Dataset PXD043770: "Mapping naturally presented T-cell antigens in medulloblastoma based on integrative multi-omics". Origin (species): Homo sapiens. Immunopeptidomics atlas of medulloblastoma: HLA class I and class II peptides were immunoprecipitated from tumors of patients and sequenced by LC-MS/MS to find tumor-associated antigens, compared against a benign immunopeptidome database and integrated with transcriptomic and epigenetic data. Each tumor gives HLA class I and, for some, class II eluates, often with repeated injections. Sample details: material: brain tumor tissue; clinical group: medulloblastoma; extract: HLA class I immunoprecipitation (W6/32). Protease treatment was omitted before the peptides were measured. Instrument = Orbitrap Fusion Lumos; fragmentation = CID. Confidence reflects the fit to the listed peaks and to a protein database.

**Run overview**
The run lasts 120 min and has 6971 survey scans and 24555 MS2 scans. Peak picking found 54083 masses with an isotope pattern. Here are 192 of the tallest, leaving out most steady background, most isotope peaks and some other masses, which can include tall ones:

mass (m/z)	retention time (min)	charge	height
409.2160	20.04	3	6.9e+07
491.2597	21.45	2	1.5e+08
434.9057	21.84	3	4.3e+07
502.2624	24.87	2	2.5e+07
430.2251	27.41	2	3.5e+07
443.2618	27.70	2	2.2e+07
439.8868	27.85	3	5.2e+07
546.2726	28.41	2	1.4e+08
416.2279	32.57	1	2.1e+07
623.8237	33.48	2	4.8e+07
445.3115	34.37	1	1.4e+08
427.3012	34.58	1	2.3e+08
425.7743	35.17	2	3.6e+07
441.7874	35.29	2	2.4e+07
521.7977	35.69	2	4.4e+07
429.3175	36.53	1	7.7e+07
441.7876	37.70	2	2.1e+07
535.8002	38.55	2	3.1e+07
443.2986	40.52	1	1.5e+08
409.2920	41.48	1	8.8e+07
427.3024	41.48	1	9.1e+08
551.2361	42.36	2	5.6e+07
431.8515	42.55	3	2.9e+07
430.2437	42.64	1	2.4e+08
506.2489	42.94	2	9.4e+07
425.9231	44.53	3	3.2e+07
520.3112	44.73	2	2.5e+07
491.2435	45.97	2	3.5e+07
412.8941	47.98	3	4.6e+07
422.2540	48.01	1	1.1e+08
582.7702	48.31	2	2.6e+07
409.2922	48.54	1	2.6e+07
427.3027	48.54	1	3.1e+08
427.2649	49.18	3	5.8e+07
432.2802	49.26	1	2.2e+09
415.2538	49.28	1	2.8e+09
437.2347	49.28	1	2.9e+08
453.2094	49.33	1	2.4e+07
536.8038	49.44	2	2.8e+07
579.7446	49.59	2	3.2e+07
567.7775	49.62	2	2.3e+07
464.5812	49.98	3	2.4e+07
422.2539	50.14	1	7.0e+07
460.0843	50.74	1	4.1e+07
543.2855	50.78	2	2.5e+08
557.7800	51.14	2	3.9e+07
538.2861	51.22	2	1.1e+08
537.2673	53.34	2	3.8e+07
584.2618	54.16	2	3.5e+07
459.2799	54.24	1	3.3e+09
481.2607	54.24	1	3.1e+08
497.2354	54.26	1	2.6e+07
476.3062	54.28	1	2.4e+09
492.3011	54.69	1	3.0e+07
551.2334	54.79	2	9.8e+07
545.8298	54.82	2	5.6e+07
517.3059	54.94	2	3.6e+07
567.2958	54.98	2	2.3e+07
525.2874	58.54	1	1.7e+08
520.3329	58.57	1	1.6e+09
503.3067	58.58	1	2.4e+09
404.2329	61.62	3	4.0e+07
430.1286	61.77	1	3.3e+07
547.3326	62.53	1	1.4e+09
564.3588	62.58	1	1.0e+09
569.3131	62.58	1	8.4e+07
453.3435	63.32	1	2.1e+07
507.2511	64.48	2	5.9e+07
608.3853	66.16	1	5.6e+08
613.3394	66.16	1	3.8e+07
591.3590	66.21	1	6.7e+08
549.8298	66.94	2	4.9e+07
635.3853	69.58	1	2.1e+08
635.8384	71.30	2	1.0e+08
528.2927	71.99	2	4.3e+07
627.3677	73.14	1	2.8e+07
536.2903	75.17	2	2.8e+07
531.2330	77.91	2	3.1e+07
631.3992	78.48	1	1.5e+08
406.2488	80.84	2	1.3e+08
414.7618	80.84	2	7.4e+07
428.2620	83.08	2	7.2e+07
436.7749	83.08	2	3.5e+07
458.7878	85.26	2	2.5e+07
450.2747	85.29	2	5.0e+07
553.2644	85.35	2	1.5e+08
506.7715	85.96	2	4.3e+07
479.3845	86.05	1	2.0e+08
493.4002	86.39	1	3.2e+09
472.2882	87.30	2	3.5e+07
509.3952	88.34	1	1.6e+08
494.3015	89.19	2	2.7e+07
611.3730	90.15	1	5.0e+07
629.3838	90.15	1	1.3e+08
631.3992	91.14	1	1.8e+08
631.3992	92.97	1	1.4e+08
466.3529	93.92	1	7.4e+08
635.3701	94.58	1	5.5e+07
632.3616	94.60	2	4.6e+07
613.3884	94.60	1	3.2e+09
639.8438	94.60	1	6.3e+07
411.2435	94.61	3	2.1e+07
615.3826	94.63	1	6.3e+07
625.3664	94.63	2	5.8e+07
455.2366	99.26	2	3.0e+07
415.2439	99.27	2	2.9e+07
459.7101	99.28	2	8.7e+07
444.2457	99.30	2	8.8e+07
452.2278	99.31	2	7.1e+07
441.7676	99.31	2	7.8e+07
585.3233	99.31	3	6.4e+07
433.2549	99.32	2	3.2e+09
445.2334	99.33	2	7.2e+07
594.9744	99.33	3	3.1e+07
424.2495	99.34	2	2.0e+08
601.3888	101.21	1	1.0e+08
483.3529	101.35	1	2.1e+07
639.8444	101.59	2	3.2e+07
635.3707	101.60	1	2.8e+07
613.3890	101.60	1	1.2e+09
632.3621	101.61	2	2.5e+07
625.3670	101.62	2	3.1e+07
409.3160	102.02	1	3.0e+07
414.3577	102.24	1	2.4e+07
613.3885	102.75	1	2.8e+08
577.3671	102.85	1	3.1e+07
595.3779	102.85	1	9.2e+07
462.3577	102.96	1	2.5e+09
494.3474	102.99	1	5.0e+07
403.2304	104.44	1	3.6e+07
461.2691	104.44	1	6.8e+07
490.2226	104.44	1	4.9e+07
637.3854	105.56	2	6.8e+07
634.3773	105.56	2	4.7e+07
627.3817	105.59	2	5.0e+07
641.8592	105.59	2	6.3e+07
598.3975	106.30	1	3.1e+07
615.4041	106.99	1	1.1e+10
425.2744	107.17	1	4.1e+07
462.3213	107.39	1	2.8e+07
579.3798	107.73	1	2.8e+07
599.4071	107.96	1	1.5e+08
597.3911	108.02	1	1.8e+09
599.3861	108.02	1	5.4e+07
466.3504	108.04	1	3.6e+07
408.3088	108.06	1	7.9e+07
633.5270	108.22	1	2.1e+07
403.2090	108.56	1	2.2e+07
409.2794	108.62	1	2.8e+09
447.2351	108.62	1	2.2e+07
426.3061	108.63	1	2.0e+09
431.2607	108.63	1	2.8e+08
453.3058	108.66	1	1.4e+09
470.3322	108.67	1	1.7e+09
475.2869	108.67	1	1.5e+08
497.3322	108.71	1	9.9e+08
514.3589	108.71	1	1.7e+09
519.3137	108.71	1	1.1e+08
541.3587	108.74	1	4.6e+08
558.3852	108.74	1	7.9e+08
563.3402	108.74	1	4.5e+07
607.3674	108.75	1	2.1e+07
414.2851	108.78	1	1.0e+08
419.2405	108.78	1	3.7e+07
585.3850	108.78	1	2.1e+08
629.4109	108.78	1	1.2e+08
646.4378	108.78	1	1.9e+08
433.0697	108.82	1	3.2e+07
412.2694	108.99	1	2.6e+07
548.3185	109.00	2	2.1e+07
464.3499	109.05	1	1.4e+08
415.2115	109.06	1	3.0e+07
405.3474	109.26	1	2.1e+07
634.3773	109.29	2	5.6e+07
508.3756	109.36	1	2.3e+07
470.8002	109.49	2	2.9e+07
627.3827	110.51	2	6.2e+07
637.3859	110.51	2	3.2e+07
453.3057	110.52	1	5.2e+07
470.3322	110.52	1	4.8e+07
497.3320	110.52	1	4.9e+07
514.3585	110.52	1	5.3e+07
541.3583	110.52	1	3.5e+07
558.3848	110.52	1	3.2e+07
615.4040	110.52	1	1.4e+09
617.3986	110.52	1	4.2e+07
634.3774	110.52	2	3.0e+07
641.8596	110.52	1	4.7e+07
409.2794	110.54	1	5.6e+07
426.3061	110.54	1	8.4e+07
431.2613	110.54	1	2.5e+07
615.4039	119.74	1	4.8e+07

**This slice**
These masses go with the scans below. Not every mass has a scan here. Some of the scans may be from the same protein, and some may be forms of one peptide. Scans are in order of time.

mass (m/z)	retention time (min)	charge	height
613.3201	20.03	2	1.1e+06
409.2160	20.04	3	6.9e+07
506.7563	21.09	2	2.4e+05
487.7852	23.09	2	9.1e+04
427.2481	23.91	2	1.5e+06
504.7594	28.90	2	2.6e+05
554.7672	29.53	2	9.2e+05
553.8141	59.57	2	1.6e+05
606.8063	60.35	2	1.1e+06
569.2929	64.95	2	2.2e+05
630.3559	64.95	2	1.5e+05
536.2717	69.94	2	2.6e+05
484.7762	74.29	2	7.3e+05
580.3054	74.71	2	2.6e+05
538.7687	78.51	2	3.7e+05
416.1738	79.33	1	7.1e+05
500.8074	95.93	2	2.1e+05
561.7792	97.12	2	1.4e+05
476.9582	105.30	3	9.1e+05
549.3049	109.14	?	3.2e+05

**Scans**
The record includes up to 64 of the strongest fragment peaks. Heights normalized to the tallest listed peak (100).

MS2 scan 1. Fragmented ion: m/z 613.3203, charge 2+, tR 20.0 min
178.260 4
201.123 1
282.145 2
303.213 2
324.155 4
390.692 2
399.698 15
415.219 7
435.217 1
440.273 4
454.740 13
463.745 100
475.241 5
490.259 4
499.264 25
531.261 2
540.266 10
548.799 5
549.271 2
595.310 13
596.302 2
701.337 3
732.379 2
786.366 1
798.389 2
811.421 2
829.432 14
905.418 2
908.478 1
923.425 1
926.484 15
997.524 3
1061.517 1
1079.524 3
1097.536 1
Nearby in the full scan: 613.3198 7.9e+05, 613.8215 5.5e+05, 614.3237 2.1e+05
Proposed sequence: EVAPPEYHRK
Reliability: 99%
Protein: Mortality factor 4-like protein 1 (MORF4L1, Q9UBU8)
Assigned peaks: y7^2+ at 463.745 | y8^2+ at 499.264 | y7 at 926.484 | y6 at 829.432 | y7-H2O^2+ at 454.740 | b9^2+ at 540.266 | y6^2+ at 415.219 | y9^2+ at 548.799 | int. PPE at 324.155 | y3 at 440.273 | y8-H2O^2+ at 490.259 | y8 at 997.524 | b9 at 1079.524 | y5 at 732.379 | b9-H2O^2+ at 531.261 | y2 at 303.213 | b8-H2O at 905.418 | y6-H2O at 811.421 | b3-H2O at 282.145 | b9-H2O at 1061.517 | y7-H2O at 908.478 | b8 at 923.425 | b7 at 786.366 | a2 at 201.123

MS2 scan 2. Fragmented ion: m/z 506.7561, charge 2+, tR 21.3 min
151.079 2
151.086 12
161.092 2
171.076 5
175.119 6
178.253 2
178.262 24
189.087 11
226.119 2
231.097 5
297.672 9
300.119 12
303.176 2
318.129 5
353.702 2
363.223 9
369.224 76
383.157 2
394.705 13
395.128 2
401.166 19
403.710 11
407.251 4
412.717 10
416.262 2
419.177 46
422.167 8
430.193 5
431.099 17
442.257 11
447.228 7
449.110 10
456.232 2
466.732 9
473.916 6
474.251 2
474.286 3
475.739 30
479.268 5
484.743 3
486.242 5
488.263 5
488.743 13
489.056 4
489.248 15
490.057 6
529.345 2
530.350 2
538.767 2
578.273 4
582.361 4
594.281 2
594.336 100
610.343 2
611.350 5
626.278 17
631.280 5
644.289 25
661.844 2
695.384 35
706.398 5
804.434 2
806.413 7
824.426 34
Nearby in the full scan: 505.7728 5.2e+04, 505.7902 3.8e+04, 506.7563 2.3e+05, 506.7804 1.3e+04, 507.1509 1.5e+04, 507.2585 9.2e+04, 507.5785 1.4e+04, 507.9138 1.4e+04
Proposed sequence: TSETPQPPR
Reliability: 99%
Protein: Mortality factor 4-like protein 1 (MORF4L1, Q9UBU8)
Assigned peaks: y5 at 594.336 | y3 at 369.224 | b4 at 419.177 | y6 at 695.384 | y7 at 824.426 | b6 at 644.289 | b4-H2O at 401.166 | b6-H2O at 626.278 | b3-H2O at 300.119 | y7-H2O^2+ at 403.710 | b2 at 189.087 | y7^2+ at 412.717 | y5^2+ at 297.672 | y7-H2O at 806.413 | y8-H2O^2+ at 447.228 | y1 at 175.119 | b3 at 318.129 | int. ET at 231.097 | b2-H2O at 171.076 | a2 at 161.092 | int. PQ at 226.119 | y8^2+ at 456.232

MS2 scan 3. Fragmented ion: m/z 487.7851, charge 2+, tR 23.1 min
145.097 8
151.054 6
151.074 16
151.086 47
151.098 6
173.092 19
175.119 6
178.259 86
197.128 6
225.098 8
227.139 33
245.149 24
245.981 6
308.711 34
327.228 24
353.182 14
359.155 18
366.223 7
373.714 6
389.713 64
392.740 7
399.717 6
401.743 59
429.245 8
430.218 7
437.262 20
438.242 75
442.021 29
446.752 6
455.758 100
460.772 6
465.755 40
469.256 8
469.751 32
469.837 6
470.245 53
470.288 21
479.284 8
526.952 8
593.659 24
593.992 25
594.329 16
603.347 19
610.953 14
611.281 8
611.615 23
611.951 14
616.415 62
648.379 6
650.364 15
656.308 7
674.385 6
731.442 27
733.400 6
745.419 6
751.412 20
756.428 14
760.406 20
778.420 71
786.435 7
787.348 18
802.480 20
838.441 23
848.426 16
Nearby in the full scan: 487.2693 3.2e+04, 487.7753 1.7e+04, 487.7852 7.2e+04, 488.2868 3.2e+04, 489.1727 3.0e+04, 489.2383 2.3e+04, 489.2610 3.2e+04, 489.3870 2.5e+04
Proposed sequence: TAADKRLTV
Reliability: 99%
Protein: AF4/FMR2 family member 4 (AFF4, Q9UHB7)
Assigned peaks: y5 at 616.415 | y7^2+ at 401.743 | y5^2+ at 308.711 | y6 at 731.442 | y8^2+ at 437.262 | y7 at 802.480 | b2 at 173.092 | b4 at 359.155 | a2 at 145.097 | b8^2+ at 429.245 | y6^2+ at 366.223 | y7-H2O^2+ at 392.740

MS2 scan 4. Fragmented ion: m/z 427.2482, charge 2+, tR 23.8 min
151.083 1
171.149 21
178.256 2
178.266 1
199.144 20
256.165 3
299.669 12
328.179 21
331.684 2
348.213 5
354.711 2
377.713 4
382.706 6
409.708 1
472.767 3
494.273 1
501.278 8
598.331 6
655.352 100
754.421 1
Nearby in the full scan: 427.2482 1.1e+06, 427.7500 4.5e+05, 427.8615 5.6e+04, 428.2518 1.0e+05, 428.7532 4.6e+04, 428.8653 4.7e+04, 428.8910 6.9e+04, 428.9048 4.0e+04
Proposed sequence: VVGPPGATR
Reliability: 99%
Protein: BTB/POZ domain-containing protein 6 (BTBD6, Q96KE9)
Assigned peaks: y7 at 655.352 | y7^2+ at 328.179 | a2 at 171.149 | b2 at 199.144 | y6^2+ at 299.669 | y5 at 501.278 | y6 at 598.331 | y8^2+ at 377.713 | b3 at 256.165 | y8 at 754.421

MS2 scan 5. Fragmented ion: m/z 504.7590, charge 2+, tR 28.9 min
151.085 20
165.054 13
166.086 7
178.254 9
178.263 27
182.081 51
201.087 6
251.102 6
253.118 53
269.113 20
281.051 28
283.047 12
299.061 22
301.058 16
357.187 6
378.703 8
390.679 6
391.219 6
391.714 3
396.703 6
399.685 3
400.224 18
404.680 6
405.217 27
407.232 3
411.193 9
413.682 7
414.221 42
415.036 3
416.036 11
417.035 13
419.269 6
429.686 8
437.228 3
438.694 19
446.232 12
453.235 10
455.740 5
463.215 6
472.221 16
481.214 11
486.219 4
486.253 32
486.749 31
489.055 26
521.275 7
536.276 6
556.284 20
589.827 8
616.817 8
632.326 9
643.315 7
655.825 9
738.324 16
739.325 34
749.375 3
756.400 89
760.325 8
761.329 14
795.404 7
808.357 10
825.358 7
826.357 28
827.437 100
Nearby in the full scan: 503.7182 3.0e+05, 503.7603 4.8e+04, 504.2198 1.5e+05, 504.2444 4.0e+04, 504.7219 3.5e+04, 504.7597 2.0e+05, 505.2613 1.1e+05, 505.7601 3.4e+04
Proposed sequence: AERAQSIAY
Reliability: 99%
Protein: SPARC-like protein 1 (SPARCL1, Q14515)
Assigned peaks: b8 at 827.437 | b7 at 756.400 | y2 at 253.118 | y1 at 182.081 | b8^2+ at 414.221 | b8-H2O^2+ at 405.217 | b5 at 556.284 | y4 at 453.235 | b7^2+ at 378.703 | b6 at 643.315 | b2 at 201.087 | b3 at 357.187

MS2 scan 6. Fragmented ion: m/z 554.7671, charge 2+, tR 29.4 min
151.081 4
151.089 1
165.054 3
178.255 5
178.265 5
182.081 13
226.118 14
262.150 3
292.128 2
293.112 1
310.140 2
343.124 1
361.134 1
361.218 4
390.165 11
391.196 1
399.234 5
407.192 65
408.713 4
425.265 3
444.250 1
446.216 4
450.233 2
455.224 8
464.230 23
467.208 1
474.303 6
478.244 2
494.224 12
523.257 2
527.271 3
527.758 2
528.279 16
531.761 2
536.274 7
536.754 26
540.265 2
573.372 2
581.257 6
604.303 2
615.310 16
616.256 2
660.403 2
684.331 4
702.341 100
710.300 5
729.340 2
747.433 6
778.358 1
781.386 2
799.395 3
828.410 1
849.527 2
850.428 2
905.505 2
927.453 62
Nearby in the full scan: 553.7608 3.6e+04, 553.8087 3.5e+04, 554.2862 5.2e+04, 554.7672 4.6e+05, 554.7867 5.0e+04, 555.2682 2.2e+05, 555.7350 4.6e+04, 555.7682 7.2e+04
Proposed sequence: REIESSPQY
Reliability: 99%
Protein: Ataxin-2-like protein (ATXN2L, Q8WWM7)
Assigned peaks: b6 at 702.341 | y3 at 407.192 | b8 at 927.453 | b8^2+ at 464.230 | b4 at 528.279 | b5 at 615.310 | int. PQ at 226.118 | y1 at 182.081 | y4 at 494.224 | y3-NH3 at 390.165 | b8-H2O^2+ at 455.224 | y5 at 581.257 | y6 at 710.300 | b3 at 399.234 | b6-H2O at 684.331 | b7 at 799.395 | y2 at 310.140 | y2-H2O at 292.128 | b7-H2O at 781.386 | b7-H2O^2+ at 391.196 | y2-NH3 at 293.112

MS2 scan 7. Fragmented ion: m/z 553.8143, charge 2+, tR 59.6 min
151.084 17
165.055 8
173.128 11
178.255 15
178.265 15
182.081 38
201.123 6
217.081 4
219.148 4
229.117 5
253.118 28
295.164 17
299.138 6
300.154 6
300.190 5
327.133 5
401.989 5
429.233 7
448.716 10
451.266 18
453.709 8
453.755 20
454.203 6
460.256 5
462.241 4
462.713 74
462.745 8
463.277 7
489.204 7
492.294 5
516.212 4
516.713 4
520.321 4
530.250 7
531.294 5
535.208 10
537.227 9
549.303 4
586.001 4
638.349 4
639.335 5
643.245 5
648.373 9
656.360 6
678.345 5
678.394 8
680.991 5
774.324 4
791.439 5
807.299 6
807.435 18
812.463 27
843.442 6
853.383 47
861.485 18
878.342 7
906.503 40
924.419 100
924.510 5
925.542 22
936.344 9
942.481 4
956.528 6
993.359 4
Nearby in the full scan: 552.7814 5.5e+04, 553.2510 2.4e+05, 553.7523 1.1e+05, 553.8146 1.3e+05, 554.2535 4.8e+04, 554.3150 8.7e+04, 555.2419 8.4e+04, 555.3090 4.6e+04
Proposed sequence: SIVENIRIY
Reliability: 99%
Protein: ATP-dependent 6-phosphofructokinase, liver type (PFKL, P17858)
Assigned peaks: y7 at 906.503 | y1 at 182.081 | b7 at 812.463 | b8 at 925.542 | y7^2+ at 453.755 | y6 at 807.435 | y3 at 451.266 | y2 at 295.164 | a2 at 173.128 | y5 at 678.394 | b4 at 429.233 | b8^2+ at 463.277 | b6 at 656.360 | b2 at 201.123 | b6-NH3 at 639.335 | b3 at 300.190 | b6-H2O at 638.349

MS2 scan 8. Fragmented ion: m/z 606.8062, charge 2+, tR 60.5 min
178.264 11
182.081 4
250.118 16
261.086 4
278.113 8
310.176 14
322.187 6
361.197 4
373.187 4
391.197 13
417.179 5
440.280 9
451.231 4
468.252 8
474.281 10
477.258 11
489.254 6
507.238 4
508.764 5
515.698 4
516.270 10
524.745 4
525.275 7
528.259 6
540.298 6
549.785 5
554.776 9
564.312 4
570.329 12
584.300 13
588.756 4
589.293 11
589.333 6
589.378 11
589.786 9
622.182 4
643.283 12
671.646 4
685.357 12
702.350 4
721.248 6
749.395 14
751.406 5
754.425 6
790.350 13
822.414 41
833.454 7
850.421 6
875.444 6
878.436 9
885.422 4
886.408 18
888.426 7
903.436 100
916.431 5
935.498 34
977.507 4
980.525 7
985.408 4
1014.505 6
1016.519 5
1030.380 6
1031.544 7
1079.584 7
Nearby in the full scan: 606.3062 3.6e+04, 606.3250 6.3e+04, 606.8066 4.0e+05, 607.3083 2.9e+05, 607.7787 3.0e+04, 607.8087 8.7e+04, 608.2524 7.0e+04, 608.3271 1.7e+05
Proposed sequence: NYLHDFLKY
Reliability: 99%
Protein: Mortality factor 4-like protein 1 (MORF4L1, Q9UBU8)
Assigned peaks: b7 at 903.436 | y6 at 822.414 | y7 at 935.498 | b7-NH3 at 886.408 | a2 at 250.118 | y2 at 310.176 | b6 at 790.350 | b3 at 391.197 | y5 at 685.357 | b5 at 643.283 | y4 at 570.329 | b8^2+ at 516.270 | b2 at 278.113 | y7^2+ at 468.252 | b4 at 528.259 | a7 at 875.444 | b8-NH3 at 1014.505 | y8^2+ at 549.785 | b2-NH3 at 261.086 | b3-H2O at 373.187 | b7-H2O at 885.422 | y1 at 182.081

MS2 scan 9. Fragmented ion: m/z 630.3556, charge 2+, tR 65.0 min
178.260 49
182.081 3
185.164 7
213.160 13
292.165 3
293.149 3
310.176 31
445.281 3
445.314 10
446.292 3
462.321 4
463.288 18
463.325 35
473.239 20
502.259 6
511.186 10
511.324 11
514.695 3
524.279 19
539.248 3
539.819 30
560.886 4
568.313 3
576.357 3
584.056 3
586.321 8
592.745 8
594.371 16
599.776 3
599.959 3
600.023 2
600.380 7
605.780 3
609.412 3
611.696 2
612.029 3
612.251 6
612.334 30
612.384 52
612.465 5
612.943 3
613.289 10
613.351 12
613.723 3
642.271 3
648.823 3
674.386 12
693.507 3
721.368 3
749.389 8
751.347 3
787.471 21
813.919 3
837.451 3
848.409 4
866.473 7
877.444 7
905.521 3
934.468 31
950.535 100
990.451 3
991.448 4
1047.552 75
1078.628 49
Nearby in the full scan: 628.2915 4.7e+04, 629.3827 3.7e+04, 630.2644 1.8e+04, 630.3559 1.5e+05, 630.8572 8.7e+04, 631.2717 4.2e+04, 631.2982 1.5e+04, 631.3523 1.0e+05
Proposed sequence: VILGGAYLYKY
Reliability: 99%
Protein: Integral membrane protein 2B (ITM2B, Q9Y287)
Assigned peaks: b9 at 950.535 | y9 at 1047.552 | b10 at 1078.628 | y8 at 934.468 | y2 at 310.176 | b10^2+ at 539.819 | b8 at 787.471 | y3 at 473.239 | y9^2+ at 524.279 | b2 at 213.160 | b7 at 674.386 | b6 at 511.324 | y5 at 749.389 | y4 at 586.321 | y7 at 877.444 | a2 at 185.164 | y4-H2O at 568.313 | y1 at 182.081 | y2-H2O at 292.165 | y2-NH3 at 293.149

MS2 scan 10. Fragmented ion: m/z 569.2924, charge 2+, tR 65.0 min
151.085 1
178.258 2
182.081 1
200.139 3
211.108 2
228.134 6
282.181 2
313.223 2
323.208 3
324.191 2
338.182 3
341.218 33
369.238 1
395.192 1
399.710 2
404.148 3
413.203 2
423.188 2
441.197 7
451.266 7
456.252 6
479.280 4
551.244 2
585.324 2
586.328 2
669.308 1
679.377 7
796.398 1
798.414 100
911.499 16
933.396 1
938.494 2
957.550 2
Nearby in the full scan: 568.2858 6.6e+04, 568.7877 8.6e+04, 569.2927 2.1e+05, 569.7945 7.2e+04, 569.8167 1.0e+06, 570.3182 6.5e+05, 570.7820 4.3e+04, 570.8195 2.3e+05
Proposed sequence: EESILDLRY
Reliability: 90%
Protein: Protein phosphatase 1 regulatory subunit 26 (PPP1R26, Q5T8A7)
Assigned peaks: b4-H2O at 441.197 | y3 at 451.266 | y5 at 679.377 | y2 at 338.182 | b8-H2O at 938.494 | y1 at 182.081 | b6-H2O at 669.308
Another precursor seems to contribute: NLLPYSLRY/2 at m/z 569.82, with b2 at 228.134 | b3 at 341.218 | y6 at 798.414 | y7 at 911.499 | b8 at 957.550

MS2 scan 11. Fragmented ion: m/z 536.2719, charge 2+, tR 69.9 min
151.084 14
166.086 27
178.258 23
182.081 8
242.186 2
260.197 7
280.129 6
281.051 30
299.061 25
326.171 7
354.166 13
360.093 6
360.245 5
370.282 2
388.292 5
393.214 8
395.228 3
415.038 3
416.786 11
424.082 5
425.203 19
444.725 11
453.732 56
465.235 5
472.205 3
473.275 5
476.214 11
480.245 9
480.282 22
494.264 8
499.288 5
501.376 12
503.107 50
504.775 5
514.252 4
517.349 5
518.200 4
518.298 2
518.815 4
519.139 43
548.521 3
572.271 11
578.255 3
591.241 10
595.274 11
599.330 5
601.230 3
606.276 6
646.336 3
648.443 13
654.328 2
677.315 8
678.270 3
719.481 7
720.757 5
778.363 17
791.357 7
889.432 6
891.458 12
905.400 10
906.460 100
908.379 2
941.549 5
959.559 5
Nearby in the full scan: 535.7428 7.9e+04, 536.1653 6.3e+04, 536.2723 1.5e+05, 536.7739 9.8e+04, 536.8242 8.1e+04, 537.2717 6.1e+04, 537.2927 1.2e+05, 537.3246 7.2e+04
Proposed sequence: (+42.01)-AASELYTKF
Reliability: 40%
Lower-ranked matches: AASELYTK(+42.01)F - 20%; anything else - 40%
Protein: Unconventional myosin-Va (MYO5A, Q9Y4I1), if the peptide is right
Assigned peaks under the best match: b8 at 906.460 | b8^2+ at 453.732 | y1 at 166.086 | b7 at 778.363 | b8-H2O^2+ at 444.725 | b6 at 677.315 | b8-NH3 at 889.432 | b5 at 514.252 | y3 at 395.228
Another precursor seems to contribute: AEFQDSLNF/2 at m/z 535.74, with y2 at 280.129 | y3 at 393.214 | b4 at 476.214 | y4 at 480.245 | b5 at 591.241 | y5 at 595.274 | b6 at 678.270 | b7 at 791.357 | b8 at 905.400

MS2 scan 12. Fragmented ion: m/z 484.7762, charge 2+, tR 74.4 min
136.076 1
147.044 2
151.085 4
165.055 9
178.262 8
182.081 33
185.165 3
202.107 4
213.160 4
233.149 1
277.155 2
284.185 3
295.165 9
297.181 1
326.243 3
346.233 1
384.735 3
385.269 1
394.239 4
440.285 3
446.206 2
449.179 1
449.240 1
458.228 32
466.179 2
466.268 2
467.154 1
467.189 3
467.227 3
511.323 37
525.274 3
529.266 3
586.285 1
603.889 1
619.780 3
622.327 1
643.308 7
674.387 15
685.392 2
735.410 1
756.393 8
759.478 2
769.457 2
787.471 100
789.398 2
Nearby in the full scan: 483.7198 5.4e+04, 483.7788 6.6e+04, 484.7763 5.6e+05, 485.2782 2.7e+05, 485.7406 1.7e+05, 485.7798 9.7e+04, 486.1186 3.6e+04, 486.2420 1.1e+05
Compared with scan 9, the neutral mass is about 291.16 Da lighter. The peaks in common include that scan's b2, b6, b7, b8 and y1. Moved by the same mass: scan 9's y4 to 295.165 (y2 here), y5 to 458.228 (y3 here), y7 to 586.285 (y5 here), y8 to 643.308 (y6 here), y9 to 756.393 (y7 here).
Proposed sequence: VILGGAYLY
Reliability: 99%
Protein: Integral membrane protein 2B (ITM2B, Q9Y287)
Assigned peaks: b8 at 787.471 | b6 at 511.323 | y1 at 182.081 | y3 at 458.228 | b7 at 674.387 | y2 at 295.165 | y7 at 756.393 | y6 at 643.308 | b2 at 213.160 | b3 at 326.243 | y4 at 529.266 | b5 at 440.285 | a2 at 185.165 | y2-H2O at 277.155 | a8 at 759.478 | b8-H2O at 769.457 | y5 at 586.285 | imm. Y at 136.076

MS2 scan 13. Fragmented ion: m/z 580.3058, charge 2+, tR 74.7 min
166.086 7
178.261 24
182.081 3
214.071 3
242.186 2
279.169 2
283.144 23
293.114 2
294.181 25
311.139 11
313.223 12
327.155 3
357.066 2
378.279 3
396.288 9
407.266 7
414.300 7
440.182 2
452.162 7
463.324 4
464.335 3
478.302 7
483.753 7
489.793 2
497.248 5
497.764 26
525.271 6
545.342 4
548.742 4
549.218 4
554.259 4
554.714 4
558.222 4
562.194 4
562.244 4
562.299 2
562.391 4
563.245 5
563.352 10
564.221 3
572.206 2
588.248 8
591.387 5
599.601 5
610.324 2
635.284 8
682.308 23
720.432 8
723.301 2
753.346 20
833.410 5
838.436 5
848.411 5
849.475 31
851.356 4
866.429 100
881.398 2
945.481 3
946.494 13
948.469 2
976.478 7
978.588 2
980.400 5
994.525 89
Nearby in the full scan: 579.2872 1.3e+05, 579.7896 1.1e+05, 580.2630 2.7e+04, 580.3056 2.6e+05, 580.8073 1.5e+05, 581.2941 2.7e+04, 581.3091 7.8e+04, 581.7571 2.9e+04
Proposed sequence: YFEEIALKF
Reliability: 99%
Protein: Vacuolar protein sorting-associated protein 18 homolog (VPS18, Q9P253)
Assigned peaks: b7 at 866.429 | b8 at 994.525 | y7 at 849.475 | b8^2+ at 497.764 | y2 at 294.181 | b5 at 682.308 | a2 at 283.144 | b6 at 753.346 | int. ALK at 313.223 | b2 at 311.139 | y6 at 720.432 | y4 at 478.302 | y1 at 166.086 | y3 at 407.266 | b7-H2O at 848.411 | y5 at 591.387 | a7 at 838.436 | b3 at 440.182 | int. LK at 242.186

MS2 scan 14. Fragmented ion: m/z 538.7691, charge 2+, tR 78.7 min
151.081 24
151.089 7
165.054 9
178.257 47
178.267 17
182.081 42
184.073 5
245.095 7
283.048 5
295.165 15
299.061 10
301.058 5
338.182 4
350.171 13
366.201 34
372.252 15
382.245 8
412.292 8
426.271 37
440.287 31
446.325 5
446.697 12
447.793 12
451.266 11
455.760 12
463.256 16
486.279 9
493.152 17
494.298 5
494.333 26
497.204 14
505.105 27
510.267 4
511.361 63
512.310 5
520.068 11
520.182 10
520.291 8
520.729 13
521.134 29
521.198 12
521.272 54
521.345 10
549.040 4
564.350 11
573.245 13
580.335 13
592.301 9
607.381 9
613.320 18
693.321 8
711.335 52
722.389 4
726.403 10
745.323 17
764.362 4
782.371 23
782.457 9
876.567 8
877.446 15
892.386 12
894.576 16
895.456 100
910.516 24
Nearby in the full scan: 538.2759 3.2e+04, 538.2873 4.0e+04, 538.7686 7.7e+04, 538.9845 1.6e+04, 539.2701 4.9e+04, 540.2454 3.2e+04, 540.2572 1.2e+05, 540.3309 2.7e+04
Proposed sequence: YFGETIALY
Reliability: 99%
Protein: Anoctamin-10 (ANO10, Q9NW15)
Assigned peaks: b8 at 895.456 | b6 at 711.335 | y1 at 182.081 | y3 at 366.201 | b7 at 782.371 | b8-H2O at 877.446 | y2 at 295.165 | b4 at 497.204 | y5 at 580.335 | b6-H2O at 693.321 | b7-H2O at 764.362

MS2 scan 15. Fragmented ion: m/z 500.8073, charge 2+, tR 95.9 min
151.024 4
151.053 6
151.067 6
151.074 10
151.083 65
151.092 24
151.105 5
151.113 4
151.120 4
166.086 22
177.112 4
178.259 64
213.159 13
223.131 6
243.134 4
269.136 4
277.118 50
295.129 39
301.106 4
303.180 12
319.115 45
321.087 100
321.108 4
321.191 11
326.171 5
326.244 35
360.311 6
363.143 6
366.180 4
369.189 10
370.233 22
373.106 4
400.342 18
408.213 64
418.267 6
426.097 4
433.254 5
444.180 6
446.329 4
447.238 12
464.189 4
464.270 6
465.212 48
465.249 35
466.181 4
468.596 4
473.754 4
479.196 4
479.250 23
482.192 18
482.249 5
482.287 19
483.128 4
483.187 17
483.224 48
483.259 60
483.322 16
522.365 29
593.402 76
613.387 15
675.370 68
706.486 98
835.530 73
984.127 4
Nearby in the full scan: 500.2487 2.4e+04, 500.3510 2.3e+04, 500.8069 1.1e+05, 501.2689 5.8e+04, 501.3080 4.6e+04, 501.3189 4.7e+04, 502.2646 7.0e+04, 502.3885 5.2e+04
Proposed sequence: VLLPVALEF
Reliability: 99%
Protein: Protein deacetylase HDAC6 (HDAC6, Q9UBN7)
Assigned peaks: b7 at 706.486 | b6 at 593.402 | b8 at 835.530 | y6 at 675.370 | y3 at 408.213 | y2-H2O at 277.118 | y2 at 295.129 | b3 at 326.244 | b5 at 522.365 | y4 at 479.250 | y1 at 166.086 | b2 at 213.159 | int. LE at 243.134

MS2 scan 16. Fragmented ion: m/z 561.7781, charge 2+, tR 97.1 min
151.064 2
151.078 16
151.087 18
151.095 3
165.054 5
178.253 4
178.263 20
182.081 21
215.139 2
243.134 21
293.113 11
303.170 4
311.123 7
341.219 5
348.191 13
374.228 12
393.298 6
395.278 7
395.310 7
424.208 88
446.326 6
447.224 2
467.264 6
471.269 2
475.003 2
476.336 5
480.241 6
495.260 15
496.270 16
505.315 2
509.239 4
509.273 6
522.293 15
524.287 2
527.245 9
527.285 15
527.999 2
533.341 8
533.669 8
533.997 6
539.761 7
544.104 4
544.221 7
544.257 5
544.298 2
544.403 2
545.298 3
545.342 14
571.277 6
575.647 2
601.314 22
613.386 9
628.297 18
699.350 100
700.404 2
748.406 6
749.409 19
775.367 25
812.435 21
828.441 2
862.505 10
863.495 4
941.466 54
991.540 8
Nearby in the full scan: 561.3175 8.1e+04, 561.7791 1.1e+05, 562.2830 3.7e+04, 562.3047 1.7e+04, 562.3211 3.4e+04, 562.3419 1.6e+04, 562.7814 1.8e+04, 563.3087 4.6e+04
Proposed sequence: ALYFGFLEY
Reliability: 99%
Protein: Anoctamin-10 (ANO10, Q9NW15)
Assigned peaks: b6 at 699.350 | y3 at 424.208 | y6 at 775.367 | y1 at 182.081 | b7 at 812.435 | int. LE at 243.134 | y5 at 628.297 | b4 at 495.260 | b3 at 348.191 | y2-H2O at 293.113 | y2 at 311.123 | y4 at 571.277 | a4 at 467.264 | int. LE-CO at 215.139 | int. GFLE at 447.224

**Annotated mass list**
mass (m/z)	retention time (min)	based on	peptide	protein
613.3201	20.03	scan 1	EVAPPEYHRK	MORF4L1
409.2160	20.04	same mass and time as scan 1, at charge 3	EVAPPEYHRK	MORF4L1
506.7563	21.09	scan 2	TSETPQPPR	MORF4L1
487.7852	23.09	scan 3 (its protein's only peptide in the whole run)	TAADKRLTV	AFF4 (rests on one peptide)
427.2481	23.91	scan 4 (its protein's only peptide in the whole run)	VVGPPGATR	BTBD6 (rests on one peptide)
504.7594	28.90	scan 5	AERAQSIAY	SPARCL1
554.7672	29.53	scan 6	REIESSPQY	ATXN2L
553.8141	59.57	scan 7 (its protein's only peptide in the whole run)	SIVENIRIY	PFKL (rests on one peptide)
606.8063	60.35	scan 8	NYLHDFLKY	MORF4L1
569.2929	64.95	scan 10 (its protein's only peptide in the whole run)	EESILDLRY	PPP1R26 (rests on one peptide)
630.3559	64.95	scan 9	VILGGAYLYKY	ITM2B
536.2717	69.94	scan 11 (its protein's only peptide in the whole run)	(+42.01)-AASELYTKF (only a guess)	MYO5A, if the peptide is right (rests on one peptide)
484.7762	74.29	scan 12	VILGGAYLY	ITM2B
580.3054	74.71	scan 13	YFEEIALKF	VPS18
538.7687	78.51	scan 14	YFGETIALY	ANO10
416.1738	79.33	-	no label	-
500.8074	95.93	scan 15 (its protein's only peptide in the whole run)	VLLPVALEF	HDAC6 (rests on one peptide)
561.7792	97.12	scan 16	ALYFGFLEY	ANO10
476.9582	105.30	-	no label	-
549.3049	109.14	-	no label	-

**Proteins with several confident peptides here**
- Scans 1, 2 and 8: 3 peptides of Mortality factor 4-like protein 1 (MORF4L1, Q9UBU8). These scans cover residues 165-173, 328-336 and 351-360 of its 362 residues.
- Scans 9 and 12: 2 peptides of Integral membrane protein 2B (ITM2B, Q9Y287). These scans cover residues 68-78 of its 266 residues.
- Scans 14 and 16: 2 peptides of Anoctamin-10 (ANO10, Q9NW15). These scans cover residues 203-217 of its 660 residues.